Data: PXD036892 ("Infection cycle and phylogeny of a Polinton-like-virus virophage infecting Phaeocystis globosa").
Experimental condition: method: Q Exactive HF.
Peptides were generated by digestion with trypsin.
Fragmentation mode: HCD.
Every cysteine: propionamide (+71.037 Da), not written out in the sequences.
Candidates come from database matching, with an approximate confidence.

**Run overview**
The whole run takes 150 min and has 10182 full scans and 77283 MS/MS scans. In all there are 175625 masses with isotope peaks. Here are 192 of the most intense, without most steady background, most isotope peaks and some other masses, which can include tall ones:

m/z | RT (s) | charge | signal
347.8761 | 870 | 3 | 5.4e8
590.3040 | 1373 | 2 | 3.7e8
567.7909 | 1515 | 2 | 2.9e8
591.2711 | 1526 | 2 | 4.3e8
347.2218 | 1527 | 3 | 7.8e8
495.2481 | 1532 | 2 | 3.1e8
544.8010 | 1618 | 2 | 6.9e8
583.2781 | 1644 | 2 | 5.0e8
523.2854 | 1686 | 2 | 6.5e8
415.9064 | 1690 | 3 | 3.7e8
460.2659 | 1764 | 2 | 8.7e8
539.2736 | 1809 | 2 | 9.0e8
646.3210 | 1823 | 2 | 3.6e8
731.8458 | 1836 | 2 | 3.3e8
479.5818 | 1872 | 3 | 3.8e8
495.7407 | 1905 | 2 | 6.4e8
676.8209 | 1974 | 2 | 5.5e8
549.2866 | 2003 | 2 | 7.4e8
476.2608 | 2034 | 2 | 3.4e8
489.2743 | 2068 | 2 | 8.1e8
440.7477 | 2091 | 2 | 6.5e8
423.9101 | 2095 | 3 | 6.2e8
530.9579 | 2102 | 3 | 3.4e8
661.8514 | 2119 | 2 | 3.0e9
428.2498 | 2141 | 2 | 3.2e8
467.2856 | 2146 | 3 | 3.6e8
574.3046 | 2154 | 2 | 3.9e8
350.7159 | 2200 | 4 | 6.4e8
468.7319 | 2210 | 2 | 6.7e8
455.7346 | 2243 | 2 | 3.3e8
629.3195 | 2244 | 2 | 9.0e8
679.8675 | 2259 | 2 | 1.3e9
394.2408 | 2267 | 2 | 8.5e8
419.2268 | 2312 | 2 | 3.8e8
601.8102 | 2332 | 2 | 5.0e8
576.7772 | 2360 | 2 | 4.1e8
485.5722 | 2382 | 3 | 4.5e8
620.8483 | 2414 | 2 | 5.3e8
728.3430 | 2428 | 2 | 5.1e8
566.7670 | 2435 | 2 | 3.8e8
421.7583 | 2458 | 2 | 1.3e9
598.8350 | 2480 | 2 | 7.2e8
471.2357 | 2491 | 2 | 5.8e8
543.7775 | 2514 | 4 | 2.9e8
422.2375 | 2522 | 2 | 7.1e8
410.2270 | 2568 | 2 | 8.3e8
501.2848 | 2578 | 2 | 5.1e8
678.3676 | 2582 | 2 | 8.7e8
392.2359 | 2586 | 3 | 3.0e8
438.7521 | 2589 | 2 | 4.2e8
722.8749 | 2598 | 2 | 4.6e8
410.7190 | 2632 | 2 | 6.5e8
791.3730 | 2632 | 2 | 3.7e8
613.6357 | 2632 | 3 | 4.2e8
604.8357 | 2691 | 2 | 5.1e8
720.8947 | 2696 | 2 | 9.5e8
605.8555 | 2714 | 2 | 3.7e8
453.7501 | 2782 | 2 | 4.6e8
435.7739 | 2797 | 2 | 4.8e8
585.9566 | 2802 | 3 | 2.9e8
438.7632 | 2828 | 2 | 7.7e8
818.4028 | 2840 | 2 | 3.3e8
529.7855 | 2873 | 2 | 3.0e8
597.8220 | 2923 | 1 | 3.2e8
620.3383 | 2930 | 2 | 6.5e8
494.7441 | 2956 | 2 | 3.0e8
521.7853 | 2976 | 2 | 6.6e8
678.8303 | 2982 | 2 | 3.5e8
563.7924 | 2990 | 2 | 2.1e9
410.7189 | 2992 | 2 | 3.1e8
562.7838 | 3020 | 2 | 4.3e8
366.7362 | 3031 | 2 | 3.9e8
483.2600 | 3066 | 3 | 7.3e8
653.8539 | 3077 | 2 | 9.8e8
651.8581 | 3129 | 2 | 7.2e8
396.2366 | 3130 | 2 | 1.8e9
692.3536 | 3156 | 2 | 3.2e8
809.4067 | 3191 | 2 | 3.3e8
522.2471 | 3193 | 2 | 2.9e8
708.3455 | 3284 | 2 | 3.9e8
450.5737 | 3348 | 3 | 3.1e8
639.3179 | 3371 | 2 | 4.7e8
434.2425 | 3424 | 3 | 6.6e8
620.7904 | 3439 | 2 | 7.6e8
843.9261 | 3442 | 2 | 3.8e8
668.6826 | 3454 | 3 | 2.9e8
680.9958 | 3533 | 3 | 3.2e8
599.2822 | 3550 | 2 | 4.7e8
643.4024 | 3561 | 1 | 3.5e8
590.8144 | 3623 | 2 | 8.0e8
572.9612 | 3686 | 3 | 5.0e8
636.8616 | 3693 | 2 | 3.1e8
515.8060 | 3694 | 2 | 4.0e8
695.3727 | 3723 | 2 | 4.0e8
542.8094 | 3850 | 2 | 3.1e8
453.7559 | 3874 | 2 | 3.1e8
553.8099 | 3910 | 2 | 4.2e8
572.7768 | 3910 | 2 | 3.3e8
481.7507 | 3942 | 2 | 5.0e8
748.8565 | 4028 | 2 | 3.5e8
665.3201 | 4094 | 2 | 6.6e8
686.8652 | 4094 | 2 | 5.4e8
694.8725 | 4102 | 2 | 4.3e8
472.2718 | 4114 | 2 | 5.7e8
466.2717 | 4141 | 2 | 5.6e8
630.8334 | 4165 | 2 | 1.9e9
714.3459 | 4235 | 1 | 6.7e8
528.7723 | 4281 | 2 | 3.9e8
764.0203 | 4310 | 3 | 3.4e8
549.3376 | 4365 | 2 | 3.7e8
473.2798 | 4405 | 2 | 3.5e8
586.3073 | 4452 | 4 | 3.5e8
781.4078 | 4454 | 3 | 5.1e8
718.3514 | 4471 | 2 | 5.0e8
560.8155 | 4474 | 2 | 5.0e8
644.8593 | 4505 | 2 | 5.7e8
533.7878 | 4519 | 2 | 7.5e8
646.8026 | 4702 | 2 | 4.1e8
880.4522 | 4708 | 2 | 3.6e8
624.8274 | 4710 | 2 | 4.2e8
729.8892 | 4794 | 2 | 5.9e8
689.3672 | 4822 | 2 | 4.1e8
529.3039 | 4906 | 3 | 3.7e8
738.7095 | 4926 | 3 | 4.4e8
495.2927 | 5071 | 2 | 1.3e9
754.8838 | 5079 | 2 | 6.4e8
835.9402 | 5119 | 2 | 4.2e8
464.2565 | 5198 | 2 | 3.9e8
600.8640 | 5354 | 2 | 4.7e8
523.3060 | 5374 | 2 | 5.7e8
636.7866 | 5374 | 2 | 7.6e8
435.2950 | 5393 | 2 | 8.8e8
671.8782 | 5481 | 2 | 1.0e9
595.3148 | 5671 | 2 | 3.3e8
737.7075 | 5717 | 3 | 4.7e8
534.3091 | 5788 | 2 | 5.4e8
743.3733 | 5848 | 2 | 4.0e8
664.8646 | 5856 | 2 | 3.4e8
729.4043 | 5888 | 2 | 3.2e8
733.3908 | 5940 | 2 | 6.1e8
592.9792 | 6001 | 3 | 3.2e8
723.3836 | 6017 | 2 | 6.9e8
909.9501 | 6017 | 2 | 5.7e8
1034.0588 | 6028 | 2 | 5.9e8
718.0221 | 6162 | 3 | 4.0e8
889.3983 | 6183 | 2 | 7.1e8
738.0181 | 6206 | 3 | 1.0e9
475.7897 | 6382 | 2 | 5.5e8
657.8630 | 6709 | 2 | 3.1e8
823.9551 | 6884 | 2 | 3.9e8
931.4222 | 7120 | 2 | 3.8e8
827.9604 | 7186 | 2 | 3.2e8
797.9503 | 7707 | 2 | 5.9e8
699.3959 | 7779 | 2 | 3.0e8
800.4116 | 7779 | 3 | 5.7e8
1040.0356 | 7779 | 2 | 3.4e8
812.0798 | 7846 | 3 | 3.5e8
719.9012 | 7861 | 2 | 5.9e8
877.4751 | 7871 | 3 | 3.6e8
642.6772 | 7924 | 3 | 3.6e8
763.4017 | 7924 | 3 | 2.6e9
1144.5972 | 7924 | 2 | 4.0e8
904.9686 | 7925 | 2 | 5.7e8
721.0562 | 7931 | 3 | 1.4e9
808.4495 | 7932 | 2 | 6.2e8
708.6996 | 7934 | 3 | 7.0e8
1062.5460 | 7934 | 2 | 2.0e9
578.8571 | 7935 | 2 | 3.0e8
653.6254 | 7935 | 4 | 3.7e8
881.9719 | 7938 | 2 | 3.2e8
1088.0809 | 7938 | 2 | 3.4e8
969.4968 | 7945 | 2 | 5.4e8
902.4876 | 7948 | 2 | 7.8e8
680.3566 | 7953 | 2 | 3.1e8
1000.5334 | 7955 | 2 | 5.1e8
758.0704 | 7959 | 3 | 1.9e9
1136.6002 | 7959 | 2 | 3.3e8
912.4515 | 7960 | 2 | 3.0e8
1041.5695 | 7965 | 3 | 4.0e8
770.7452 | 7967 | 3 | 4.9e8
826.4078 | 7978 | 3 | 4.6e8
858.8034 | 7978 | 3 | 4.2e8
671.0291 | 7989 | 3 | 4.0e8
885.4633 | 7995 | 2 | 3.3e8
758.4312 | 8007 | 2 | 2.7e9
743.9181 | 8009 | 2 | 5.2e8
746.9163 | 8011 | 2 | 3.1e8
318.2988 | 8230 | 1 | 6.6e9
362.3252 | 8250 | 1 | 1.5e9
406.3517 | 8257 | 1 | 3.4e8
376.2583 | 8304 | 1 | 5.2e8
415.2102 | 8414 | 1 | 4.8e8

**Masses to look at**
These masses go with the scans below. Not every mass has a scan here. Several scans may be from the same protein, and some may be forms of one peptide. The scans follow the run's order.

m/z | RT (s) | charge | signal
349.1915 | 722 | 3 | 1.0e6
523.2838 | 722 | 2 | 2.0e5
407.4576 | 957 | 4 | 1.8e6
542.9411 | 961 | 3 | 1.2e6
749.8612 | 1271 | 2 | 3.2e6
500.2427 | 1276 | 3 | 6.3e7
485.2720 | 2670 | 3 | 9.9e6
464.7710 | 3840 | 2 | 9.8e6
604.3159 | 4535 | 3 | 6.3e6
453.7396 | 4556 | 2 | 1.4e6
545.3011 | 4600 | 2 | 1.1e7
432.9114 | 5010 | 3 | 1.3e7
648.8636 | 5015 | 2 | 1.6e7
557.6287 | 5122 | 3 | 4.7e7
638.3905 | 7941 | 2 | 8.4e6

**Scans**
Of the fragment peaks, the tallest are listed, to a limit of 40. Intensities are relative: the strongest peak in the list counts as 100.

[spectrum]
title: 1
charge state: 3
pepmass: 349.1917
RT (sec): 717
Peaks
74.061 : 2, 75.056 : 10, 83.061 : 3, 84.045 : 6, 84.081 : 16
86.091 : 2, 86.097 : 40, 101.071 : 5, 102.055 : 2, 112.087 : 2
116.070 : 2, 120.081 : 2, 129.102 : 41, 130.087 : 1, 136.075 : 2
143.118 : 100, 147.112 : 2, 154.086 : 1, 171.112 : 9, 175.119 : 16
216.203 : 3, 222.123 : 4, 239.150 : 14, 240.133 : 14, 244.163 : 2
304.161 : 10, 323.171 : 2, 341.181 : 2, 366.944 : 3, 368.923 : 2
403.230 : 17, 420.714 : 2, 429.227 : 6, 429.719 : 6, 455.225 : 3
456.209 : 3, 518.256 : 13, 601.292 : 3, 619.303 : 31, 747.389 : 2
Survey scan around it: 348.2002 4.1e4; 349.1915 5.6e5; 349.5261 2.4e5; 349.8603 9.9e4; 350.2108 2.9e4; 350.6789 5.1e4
Putative IDs:
- GIQKTDVER (very strong, 98%)
Assignments:
mz,ion
74.06,immonium T
84.05,immonium E-H2O
84.08,immonium K-NH3
86.10,immonium L/I
101.07,immonium Q
102.06,immonium E
112.09,immonium R-NH3
143.12,a2
171.11,b2
175.12,y1
304.16,y2
403.23,y3
429.23,y7-H2O++
429.72,y7-NH3++
518.26,y4
601.29,y5-H2O
619.30,y5

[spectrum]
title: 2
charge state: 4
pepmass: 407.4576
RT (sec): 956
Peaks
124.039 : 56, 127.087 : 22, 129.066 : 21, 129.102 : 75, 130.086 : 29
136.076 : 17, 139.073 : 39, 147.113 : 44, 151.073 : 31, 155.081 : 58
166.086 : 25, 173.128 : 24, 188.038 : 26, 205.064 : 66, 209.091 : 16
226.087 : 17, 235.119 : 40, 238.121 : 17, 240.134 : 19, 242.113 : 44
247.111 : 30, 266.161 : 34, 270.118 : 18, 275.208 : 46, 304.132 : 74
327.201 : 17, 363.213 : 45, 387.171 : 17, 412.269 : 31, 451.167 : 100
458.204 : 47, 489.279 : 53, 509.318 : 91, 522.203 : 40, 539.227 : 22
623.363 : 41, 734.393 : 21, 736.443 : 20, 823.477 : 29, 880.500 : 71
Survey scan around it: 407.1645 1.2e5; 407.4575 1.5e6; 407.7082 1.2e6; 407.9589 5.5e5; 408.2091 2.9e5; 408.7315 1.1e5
Putative IDs:
- GM[+15.9949]VM[+15.9949]AQPGSINPHKK (moderate, 70%)
- GM[+15.9949]VMSQPGSINPHKK (very weak, 25%)
Another sequence also explains some of the peaks.
Assignments under the best match:
mz,ion
127.09,internal PG-CO
129.10,y1-H2O
130.09,y1-NH3
147.11,y1
155.08,internal PG
205.06,b2
235.12,internal PH
240.13,b3-CH4SO
242.11,internal PGS
247.11,internal M[+15.9949]V
266.16,internal HK
275.21,y2
304.13,b3
363.21,internal PHK
387.17,b4-CH4SO
412.27,y3
451.17,b4
458.20,b5-CH4SO
489.28,y9++
509.32,y4
522.20,b5
623.36,y5
736.44,y6
823.48,y7
880.50,y8

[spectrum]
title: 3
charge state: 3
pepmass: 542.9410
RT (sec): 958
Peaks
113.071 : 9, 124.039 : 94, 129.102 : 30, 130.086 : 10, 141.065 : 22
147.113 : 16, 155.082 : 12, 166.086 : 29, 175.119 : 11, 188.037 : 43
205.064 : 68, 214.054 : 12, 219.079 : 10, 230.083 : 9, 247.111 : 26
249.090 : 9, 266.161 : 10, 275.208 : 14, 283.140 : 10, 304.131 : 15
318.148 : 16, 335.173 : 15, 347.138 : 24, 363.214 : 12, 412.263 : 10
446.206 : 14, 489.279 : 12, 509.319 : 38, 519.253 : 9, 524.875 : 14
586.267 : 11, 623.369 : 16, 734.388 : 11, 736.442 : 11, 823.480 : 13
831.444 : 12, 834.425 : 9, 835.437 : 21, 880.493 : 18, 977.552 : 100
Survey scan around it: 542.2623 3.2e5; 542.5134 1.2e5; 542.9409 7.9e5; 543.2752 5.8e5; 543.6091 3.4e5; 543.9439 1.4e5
Putative IDs:
- GM[+15.9949]VMSQPGSINPHKK (moderate, 70%)
- GM[+15.9949]VM[+15.9949]AQPGSINPHKK (very weak, 20%)
Another sequence also explains some of the peaks.
Assignments under the best match:
mz,ion
129.10,y1-H2O
130.09,y1-NH3
141.07,b2-CH4SO
147.11,y1
155.08,internal PG
205.06,b2
219.08,internal MS
247.11,internal M[+15.9949]V
266.16,internal HK
275.21,y2
283.14,internal QPG
304.13,b3
318.15,internal VMS
347.14,internal MSQ
363.21,internal PHK
412.26,y3
446.21,internal VMSQ
489.28,y9++
509.32,y4
586.27,b6-CH4SO
623.37,y5
736.44,y6
823.48,y7
880.49,y8
977.55,y9

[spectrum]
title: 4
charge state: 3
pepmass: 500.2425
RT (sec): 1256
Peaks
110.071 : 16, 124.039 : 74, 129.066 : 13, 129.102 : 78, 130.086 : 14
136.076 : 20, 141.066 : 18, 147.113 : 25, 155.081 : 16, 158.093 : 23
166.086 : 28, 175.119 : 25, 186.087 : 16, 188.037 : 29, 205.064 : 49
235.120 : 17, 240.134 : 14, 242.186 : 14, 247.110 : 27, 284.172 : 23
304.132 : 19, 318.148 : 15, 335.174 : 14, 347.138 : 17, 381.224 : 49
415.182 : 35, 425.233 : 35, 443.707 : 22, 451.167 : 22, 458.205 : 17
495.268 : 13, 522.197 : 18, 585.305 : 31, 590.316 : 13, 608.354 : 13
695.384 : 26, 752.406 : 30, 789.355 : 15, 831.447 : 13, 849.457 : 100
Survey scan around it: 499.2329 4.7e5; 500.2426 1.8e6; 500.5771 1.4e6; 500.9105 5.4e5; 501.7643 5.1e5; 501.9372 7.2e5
Putative IDs:
- GM[+15.9949]VM[+15.9949]AQPGSINPHK (weak, 60%)
- GM[+15.9949]VMSQPGSINPHK (weak, 40%)
Another sequence also explains some of the peaks.
Assignments under the best match:
mz,ion
110.07,immonium H
129.10,y1-H2O
130.09,y1-NH3
141.07,b2-CH4SO
147.11,y1
155.08,internal PG
205.06,b2
235.12,internal PH
240.13,b3-CH4SO
247.11,internal M[+15.9949]V
284.17,y2
304.13,b3
318.15,internal VM[+15.9949]A
347.14,internal M[+15.9949]AQ
381.22,y3
425.23,y8++
451.17,b4
458.21,b5-CH4SO
495.27,y4
608.35,y5
695.38,y6
752.41,y7
831.45,y8-H2O
849.46,y8

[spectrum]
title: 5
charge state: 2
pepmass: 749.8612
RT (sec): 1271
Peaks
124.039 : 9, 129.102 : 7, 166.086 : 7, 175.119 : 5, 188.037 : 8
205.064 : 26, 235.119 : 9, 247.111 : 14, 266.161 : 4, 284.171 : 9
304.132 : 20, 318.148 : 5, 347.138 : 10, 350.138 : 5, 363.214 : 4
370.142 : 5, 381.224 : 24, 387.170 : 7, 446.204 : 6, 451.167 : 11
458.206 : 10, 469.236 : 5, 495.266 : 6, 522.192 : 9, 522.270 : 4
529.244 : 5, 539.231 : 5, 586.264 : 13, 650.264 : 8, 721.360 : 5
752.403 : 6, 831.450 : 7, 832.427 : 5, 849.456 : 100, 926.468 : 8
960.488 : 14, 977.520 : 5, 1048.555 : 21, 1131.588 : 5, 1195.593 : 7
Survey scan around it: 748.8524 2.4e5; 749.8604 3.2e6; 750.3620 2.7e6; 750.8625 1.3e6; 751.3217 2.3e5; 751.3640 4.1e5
Putative IDs:
- GM[+15.9949]VM[+15.9949]AQPGSINPHK (very strong, 99%)
Assignments:
mz,ion
129.10,y1-H2O
205.06,b2
235.12,internal PH
247.11,internal M[+15.9949]V
266.16,y2-H2O
284.17,y2
304.13,b3
318.15,internal VM[+15.9949]A
347.14,internal M[+15.9949]AQ
363.21,y3-H2O
381.22,y3
387.17,b4-CH4SO
446.20,internal VM[+15.9949]AQ
451.17,b4
458.21,b5-CH4SO
495.27,y4
586.26,b6-CH4SO
650.26,b6
752.40,y7
831.45,y8-H2O
832.43,y8-NH3
849.46,y8
960.49,y9-NH3
977.52,y9
1048.56,y10
1131.59,y11-CH4SO
1195.59,y11

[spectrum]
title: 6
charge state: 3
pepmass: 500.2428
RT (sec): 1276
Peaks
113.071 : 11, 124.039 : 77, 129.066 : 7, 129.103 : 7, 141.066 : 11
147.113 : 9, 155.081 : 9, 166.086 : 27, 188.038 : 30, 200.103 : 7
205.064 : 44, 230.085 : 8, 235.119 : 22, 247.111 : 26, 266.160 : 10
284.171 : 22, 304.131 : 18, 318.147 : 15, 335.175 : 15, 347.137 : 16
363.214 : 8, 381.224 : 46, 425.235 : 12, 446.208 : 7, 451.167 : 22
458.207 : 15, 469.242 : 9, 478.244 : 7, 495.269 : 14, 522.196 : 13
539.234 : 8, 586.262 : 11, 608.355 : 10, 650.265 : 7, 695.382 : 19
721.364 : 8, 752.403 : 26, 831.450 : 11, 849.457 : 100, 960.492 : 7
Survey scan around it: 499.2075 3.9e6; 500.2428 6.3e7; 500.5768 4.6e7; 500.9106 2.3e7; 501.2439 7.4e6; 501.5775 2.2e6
Same neutral mass as scan 5, at another charge and at about the same time. Shared peaks include scan 5's b3, b4, b6, y2, y3, y4, y7 and y8.
Putative IDs:
- GM[+15.9949]VM[+15.9949]AQPGSINPHK (moderate, 75%)
- GM[+15.9949]VMSQPGSINPHK (very weak, 25%)
Another sequence also explains some of the peaks.
Assignments under the best match:
mz,ion
129.10,y1-H2O
141.07,b2-CH4SO
147.11,y1
155.08,internal PG
200.10,internal AQ
205.06,b2
235.12,internal PH
247.11,internal M[+15.9949]V
266.16,y2-H2O
284.17,y2
304.13,b3
318.15,internal VM[+15.9949]A
347.14,internal M[+15.9949]AQ
363.21,y3-H2O
381.22,y3
425.24,y8++
446.21,internal VM[+15.9949]AQ
451.17,b4
458.21,b5-CH4SO
469.24,internal PGSIN
478.24,y4-NH3
495.27,y4
522.20,b5
586.26,b6-CH4SO
608.36,y5
650.27,b6
695.38,y6
752.40,y7
831.45,y8-H2O
849.46,y8
960.49,y9-NH3

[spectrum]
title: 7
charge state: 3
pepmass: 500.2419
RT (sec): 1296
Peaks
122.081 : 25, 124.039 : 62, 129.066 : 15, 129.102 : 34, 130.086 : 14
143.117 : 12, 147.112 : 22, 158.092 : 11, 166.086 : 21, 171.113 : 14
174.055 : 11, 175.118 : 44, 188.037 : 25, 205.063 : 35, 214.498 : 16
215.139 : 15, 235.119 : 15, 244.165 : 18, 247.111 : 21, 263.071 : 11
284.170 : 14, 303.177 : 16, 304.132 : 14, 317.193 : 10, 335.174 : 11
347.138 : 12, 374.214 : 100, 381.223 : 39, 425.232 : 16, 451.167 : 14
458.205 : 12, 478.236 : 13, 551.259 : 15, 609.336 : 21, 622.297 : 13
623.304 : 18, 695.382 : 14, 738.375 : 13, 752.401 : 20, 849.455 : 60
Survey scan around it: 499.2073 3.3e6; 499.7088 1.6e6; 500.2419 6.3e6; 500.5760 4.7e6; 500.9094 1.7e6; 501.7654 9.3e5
Putative IDs:
- GM[+15.9949]VMSQPGSINPHK (strong, 90%)
Assignments:
mz,ion
129.10,y1-H2O
130.09,y1-NH3
147.11,y1
205.06,b2
284.17,y2
304.13,b3
347.14,internal MSQ
381.22,y3
425.23,y8++
458.21,b5-CH4SO
478.24,y4-NH3
695.38,y6
752.40,y7
849.46,y8

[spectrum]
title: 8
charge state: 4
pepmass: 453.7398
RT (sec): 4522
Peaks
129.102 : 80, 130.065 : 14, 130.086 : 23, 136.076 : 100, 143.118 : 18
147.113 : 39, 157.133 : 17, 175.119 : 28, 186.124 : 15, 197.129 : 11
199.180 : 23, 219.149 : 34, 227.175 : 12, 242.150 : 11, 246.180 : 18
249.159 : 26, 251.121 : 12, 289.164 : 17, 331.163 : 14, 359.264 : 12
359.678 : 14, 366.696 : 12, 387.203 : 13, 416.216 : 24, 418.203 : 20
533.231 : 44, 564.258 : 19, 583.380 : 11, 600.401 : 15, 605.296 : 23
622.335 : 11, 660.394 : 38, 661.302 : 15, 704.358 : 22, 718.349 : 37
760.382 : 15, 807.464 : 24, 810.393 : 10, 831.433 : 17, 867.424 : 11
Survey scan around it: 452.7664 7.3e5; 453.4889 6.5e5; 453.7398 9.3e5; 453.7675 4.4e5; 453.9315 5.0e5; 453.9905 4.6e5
Putative IDs:
- KFEAEVYILGKDEGGR as its M+1 isotope (very strong, 99%)
Assignments:
mz,ion
136.08,immonium Y
175.12,y1
186.12,internal GK
199.18,internal IL-CO
227.18,internal IL
289.16,y3
331.16,y6++
359.68,y7++
387.20,b3-H2O
416.22,y8++
418.20,y4
533.23,y5
605.30,b5
704.36,b6
718.35,y7
810.39,b15-NH3++
831.43,y8
867.42,b7

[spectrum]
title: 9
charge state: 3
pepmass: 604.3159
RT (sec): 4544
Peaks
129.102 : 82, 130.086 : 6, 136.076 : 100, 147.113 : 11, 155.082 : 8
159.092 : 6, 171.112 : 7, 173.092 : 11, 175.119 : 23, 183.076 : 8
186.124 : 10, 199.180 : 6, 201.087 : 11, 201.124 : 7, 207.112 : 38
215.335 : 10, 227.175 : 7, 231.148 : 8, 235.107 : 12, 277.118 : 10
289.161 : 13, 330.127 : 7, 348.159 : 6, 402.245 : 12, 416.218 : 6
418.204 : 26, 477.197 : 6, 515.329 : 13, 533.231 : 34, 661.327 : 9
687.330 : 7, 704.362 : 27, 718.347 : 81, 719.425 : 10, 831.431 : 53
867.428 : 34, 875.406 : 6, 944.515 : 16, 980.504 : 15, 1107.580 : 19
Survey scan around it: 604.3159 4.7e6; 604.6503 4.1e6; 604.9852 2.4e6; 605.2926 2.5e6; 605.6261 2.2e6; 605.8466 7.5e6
Putative IDs:
- KFEAEVYILGKDEGGR (very strong, 99%)
Assignments:
mz,ion
136.08,immonium Y
171.11,internal LG
173.09,internal EA-CO
175.12,y1
183.08,internal EA-H2O
186.12,internal GK
199.18,internal IL-CO
201.09,internal EA
227.18,internal IL
277.12,internal FE
289.16,y3
330.13,internal EAE
416.22,y8++
418.20,y4
477.20,internal FEAE
533.23,y5
661.33,y6
687.33,b6-NH3
704.36,b6
718.35,y7
831.43,y8
867.43,b7
944.52,y9
980.50,b8
1107.58,y10

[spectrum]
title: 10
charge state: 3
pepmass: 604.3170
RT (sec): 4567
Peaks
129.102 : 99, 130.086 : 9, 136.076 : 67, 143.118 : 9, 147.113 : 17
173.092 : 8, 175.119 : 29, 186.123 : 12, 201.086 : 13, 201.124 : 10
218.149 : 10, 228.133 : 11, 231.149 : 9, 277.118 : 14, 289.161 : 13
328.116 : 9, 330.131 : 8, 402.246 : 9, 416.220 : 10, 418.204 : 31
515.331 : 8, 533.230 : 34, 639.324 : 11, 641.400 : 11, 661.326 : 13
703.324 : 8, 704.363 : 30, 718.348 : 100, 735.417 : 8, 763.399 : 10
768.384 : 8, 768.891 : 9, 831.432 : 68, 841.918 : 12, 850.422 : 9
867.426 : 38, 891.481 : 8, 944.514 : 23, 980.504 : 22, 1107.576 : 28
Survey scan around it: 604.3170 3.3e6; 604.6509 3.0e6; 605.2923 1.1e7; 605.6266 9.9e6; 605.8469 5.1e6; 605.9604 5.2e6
Same precursor as scan 9 and at about the same time. Shared peaks include scan 9's y4, y5, y6, y7, y8, y8++, y9 and y10.
Putative IDs:
- KFEAEVYILGKDEGGR (very strong, 99%)
Assignments:
mz,ion
136.08,immonium Y
173.09,internal EA-CO
175.12,y1
186.12,internal GK
201.09,internal EA
277.12,internal FE
289.16,y3
330.13,internal EAE
416.22,y8++
418.20,y4
533.23,y5
661.33,y6
704.36,b6
718.35,y7
768.38,y14++
768.89,y14++ iso1
831.43,y8
841.92,y15++
867.43,b7
944.51,y9
980.50,b8
1107.58,y10

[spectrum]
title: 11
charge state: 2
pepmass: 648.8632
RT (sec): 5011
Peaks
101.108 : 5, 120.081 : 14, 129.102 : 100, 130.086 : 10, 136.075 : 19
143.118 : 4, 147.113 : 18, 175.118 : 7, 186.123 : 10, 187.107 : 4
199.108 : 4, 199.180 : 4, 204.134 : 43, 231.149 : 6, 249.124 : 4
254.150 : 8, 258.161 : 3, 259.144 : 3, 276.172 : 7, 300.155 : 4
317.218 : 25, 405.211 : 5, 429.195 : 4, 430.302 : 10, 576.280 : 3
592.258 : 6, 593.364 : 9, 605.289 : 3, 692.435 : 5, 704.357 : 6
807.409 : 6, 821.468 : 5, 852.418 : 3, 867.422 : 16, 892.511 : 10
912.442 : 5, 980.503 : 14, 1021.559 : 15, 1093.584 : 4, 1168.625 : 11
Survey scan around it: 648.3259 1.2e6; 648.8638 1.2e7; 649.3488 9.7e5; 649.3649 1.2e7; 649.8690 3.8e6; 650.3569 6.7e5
Compared with scan 9, this peptide measures about 514.21 Da lighter. Shared peaks include scan 9's b6, b7 and b8. Moved by the same mass: scan 9's y6 to 147.11 (y1 here), y7 to 204.13 (y2 here), y8 to 317.22 (y3 here), y9 to 430.30 (y4 here), y10 to 593.36 (y5 here).
Putative IDs:
- KFEAEVYILGK (very strong, 99%)
Assignments:
mz,ion
101.11,a1
120.08,immonium F
129.10,y1-H2O
130.09,y1-NH3
136.08,immonium Y
147.11,y1
186.12,y2-H2O
187.11,y2-NH3
204.13,y2
258.16,b2-H2O
259.14,b2-NH3
276.17,b2
300.16,internal AEV
317.22,y3
405.21,b3
429.20,internal EAEV
430.30,y4
593.36,y5
605.29,b5
692.44,y6
704.36,b6
821.47,y7
867.42,b7
892.51,y8
980.50,b8
1021.56,y9
1093.58,b9
1168.63,y10

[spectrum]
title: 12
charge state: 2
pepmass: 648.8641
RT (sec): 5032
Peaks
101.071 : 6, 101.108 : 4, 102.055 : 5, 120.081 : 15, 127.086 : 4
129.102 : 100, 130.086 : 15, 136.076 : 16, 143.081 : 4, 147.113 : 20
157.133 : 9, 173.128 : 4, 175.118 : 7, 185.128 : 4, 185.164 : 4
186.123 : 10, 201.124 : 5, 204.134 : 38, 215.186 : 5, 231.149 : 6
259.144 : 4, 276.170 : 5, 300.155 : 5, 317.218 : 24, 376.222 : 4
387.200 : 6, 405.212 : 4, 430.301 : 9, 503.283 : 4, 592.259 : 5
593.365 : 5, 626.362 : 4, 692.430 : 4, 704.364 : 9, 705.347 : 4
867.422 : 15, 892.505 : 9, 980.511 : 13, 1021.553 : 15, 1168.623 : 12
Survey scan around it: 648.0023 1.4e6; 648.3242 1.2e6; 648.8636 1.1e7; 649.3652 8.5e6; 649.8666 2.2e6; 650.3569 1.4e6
Same precursor as scan 11 and at about the same time. Shared peaks include that scan's y2, y3, y4, y5, y6, y8, y9 and y10.
Putative IDs:
- KFEAEVYILGK (very strong, 99%)
Assignments:
mz,ion
101.11,a1
102.06,immonium E
120.08,immonium F
129.10,y1-H2O
130.09,y1-NH3
136.08,immonium Y
147.11,y1
186.12,y2-H2O
204.13,y2
259.14,b2-NH3
276.17,b2
300.16,internal AEV
317.22,y3
376.22,internal VYI
387.20,b3-H2O
405.21,b3
430.30,y4
593.37,y5
692.43,y6
704.36,b6
867.42,b7
892.51,y8
980.51,b8
1021.55,y9
1168.62,y10

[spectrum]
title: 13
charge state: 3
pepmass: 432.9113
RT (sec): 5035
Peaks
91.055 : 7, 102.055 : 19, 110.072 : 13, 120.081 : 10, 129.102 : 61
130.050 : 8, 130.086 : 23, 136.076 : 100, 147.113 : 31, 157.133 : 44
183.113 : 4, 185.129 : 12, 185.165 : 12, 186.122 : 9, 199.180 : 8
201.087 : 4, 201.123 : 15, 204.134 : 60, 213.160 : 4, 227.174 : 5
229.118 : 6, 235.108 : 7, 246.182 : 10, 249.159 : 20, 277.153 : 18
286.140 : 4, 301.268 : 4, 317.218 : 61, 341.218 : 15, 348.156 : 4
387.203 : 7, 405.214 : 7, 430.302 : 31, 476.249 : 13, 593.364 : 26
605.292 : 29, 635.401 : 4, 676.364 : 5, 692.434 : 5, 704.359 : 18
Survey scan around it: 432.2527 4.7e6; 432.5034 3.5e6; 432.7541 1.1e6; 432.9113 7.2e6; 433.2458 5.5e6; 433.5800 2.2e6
The same neutral mass as scan 11, in a different charge state and at about the same time. The peaks in common include that scan's b5, b6, y1, y2, y3, y4, y5 and y6.
Putative IDs:
- KFEAEVYILGK (very strong, 99%)
Assignments:
mz,ion
102.06,immonium E
120.08,immonium F
129.10,y1-H2O
130.09,y1-NH3
136.08,immonium Y
147.11,y1
186.12,y2-H2O
199.18,internal IL-CO
201.09,internal EA
201.12,internal EV-CO
204.13,y2
227.17,internal IL
229.12,internal EV
249.16,internal YI-CO
277.15,internal YI
317.22,y3
348.16,internal FEA
387.20,b3-H2O
405.21,b3
430.30,y4
476.25,b4
593.36,y5
605.29,b5
676.36,a6
692.43,y6
704.36,b6

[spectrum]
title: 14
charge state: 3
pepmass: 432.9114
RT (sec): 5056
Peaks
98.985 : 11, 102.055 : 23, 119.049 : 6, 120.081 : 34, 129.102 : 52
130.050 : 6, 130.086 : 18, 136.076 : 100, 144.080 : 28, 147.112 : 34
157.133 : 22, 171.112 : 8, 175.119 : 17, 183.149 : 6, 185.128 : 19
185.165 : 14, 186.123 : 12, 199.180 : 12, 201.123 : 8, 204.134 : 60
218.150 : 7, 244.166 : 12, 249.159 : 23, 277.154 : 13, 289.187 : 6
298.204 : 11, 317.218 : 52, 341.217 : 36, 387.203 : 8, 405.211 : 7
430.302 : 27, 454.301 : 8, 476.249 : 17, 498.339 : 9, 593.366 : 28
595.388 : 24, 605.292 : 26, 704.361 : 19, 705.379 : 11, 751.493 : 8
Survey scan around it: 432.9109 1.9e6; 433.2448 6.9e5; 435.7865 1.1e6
The same precursor as scan 13 and at about the same time. Shared peaks include scan 13's b4, b5, b6, y1, y2, y3, y4 and y5.
Putative IDs:
- KFEAEVYILGK (very strong, 99%)
Assignments:
mz,ion
102.06,immonium E
120.08,immonium F
129.10,y1-H2O
130.09,y1-NH3
136.08,immonium Y
147.11,y1
171.11,internal LG
186.12,y2-H2O
204.13,y2
249.16,internal YI-CO
277.15,internal YI
317.22,y3
387.20,b3-H2O
405.21,b3
430.30,y4
476.25,b4
593.37,y5
605.29,b5
704.36,b6

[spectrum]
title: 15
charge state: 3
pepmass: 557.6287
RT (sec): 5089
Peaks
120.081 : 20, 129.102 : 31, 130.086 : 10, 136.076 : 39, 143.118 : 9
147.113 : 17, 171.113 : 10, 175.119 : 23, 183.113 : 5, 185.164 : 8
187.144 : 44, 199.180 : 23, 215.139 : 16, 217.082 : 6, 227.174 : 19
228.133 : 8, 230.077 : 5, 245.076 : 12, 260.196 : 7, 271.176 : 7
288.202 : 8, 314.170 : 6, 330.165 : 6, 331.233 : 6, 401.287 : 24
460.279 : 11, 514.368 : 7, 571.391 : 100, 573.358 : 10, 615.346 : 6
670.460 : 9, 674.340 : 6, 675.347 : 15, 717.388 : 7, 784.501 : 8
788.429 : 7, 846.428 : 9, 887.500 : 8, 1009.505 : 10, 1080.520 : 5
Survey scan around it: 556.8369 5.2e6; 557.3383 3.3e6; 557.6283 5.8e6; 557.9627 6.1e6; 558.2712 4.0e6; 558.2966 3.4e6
Putative IDs:
- TLDEGQAGDNVGILIR (weak, 50%)
- TLDEGQAGDNVGILLR (weak, 50%)
The sequence fits with Ile and with Leu.
Assignments under the best match:
mz,ion
143.12,internal GI-CO
171.11,internal GI
175.12,y1
187.14,a2
199.18,internal IL-CO
215.14,b2
217.08,internal DE-CO
227.17,internal IL
230.08,internal DN
245.08,internal DE
271.18,y2-NH3
288.20,y2
330.17,b3
401.29,y3
514.37,y4
571.39,y5
670.46,y6
784.50,y7

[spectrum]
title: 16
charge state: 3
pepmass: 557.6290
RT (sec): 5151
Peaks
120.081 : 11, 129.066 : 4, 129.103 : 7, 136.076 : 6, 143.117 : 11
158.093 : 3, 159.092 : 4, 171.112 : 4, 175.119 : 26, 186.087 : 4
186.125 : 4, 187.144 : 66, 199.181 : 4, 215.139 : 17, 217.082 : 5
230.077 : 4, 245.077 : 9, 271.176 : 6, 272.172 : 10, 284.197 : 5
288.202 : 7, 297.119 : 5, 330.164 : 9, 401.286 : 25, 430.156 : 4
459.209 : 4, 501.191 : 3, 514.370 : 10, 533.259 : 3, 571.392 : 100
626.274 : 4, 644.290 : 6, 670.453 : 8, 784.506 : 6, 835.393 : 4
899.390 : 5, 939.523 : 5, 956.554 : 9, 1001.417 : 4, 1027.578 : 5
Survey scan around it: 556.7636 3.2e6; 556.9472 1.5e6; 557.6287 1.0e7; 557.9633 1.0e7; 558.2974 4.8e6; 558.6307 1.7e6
Putative IDs:
- TLDEGQAGDNVGILIR (weak, 50%)
- TLDEGQAGDNVGILLR (weak, 50%)
The sequence fits with Ile and with Leu.
Assignments under the best match:
mz,ion
129.07,internal AG
143.12,internal GI-CO
158.09,y1-NH3
171.11,internal GI
175.12,y1
186.09,internal GQ
187.14,a2
215.14,b2
217.08,internal DE-CO
230.08,internal DN
245.08,internal DE
271.18,y2-NH3
284.20,internal GIL
288.20,y2
330.16,b3
401.29,y3
430.16,internal DEGQ
459.21,b4
514.37,y4
571.39,y5
626.27,b6-H2O
644.29,b6
670.45,y6
784.51,y7
939.52,y9-NH3
956.55,y9
1001.42,b10
1027.58,y10

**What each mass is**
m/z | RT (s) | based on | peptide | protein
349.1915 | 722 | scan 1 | GIQKTDVER | tufA
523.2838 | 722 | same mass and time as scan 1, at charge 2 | GIQKTDVER | tufA
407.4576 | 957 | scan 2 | GM[+15.9949]VM[+15.9949]AQPGSINPHKK (uncertain) | tufA, if the peptide is right
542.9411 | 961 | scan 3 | GM[+15.9949]VMSQPGSINPHKK (uncertain) | a variant or close relative of tufA, if the peptide is right
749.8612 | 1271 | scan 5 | GM[+15.9949]VM[+15.9949]AQPGSINPHK | tufA
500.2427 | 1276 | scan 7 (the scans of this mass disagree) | GM[+15.9949]VMSQPGSINPHK | -
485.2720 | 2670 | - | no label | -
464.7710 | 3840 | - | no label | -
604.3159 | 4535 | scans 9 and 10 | KFEAEVYILGKDEGGR | tufA
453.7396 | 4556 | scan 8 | KFEAEVYILGKDEGGR as its M+1 isotope | tufA
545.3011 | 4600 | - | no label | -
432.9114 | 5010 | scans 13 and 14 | KFEAEVYILGK | tufA
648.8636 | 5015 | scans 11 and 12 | KFEAEVYILGK | tufA
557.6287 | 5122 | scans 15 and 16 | TLDEGQAGDNVGILIR (I or L uncertain) | tufA
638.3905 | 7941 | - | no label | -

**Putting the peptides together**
- Scans 1, 5, 8, 9, 10, 11, 12, 13, 14, 15 and 16: 5 peptides of Elongation factor Tu, chloroplastic (tufA, R9ZS77, Phaeocystis globosa). These scans cover residues 274-328 of its 408 residues. Scans 2, 3, 4 and 6 may belong here too.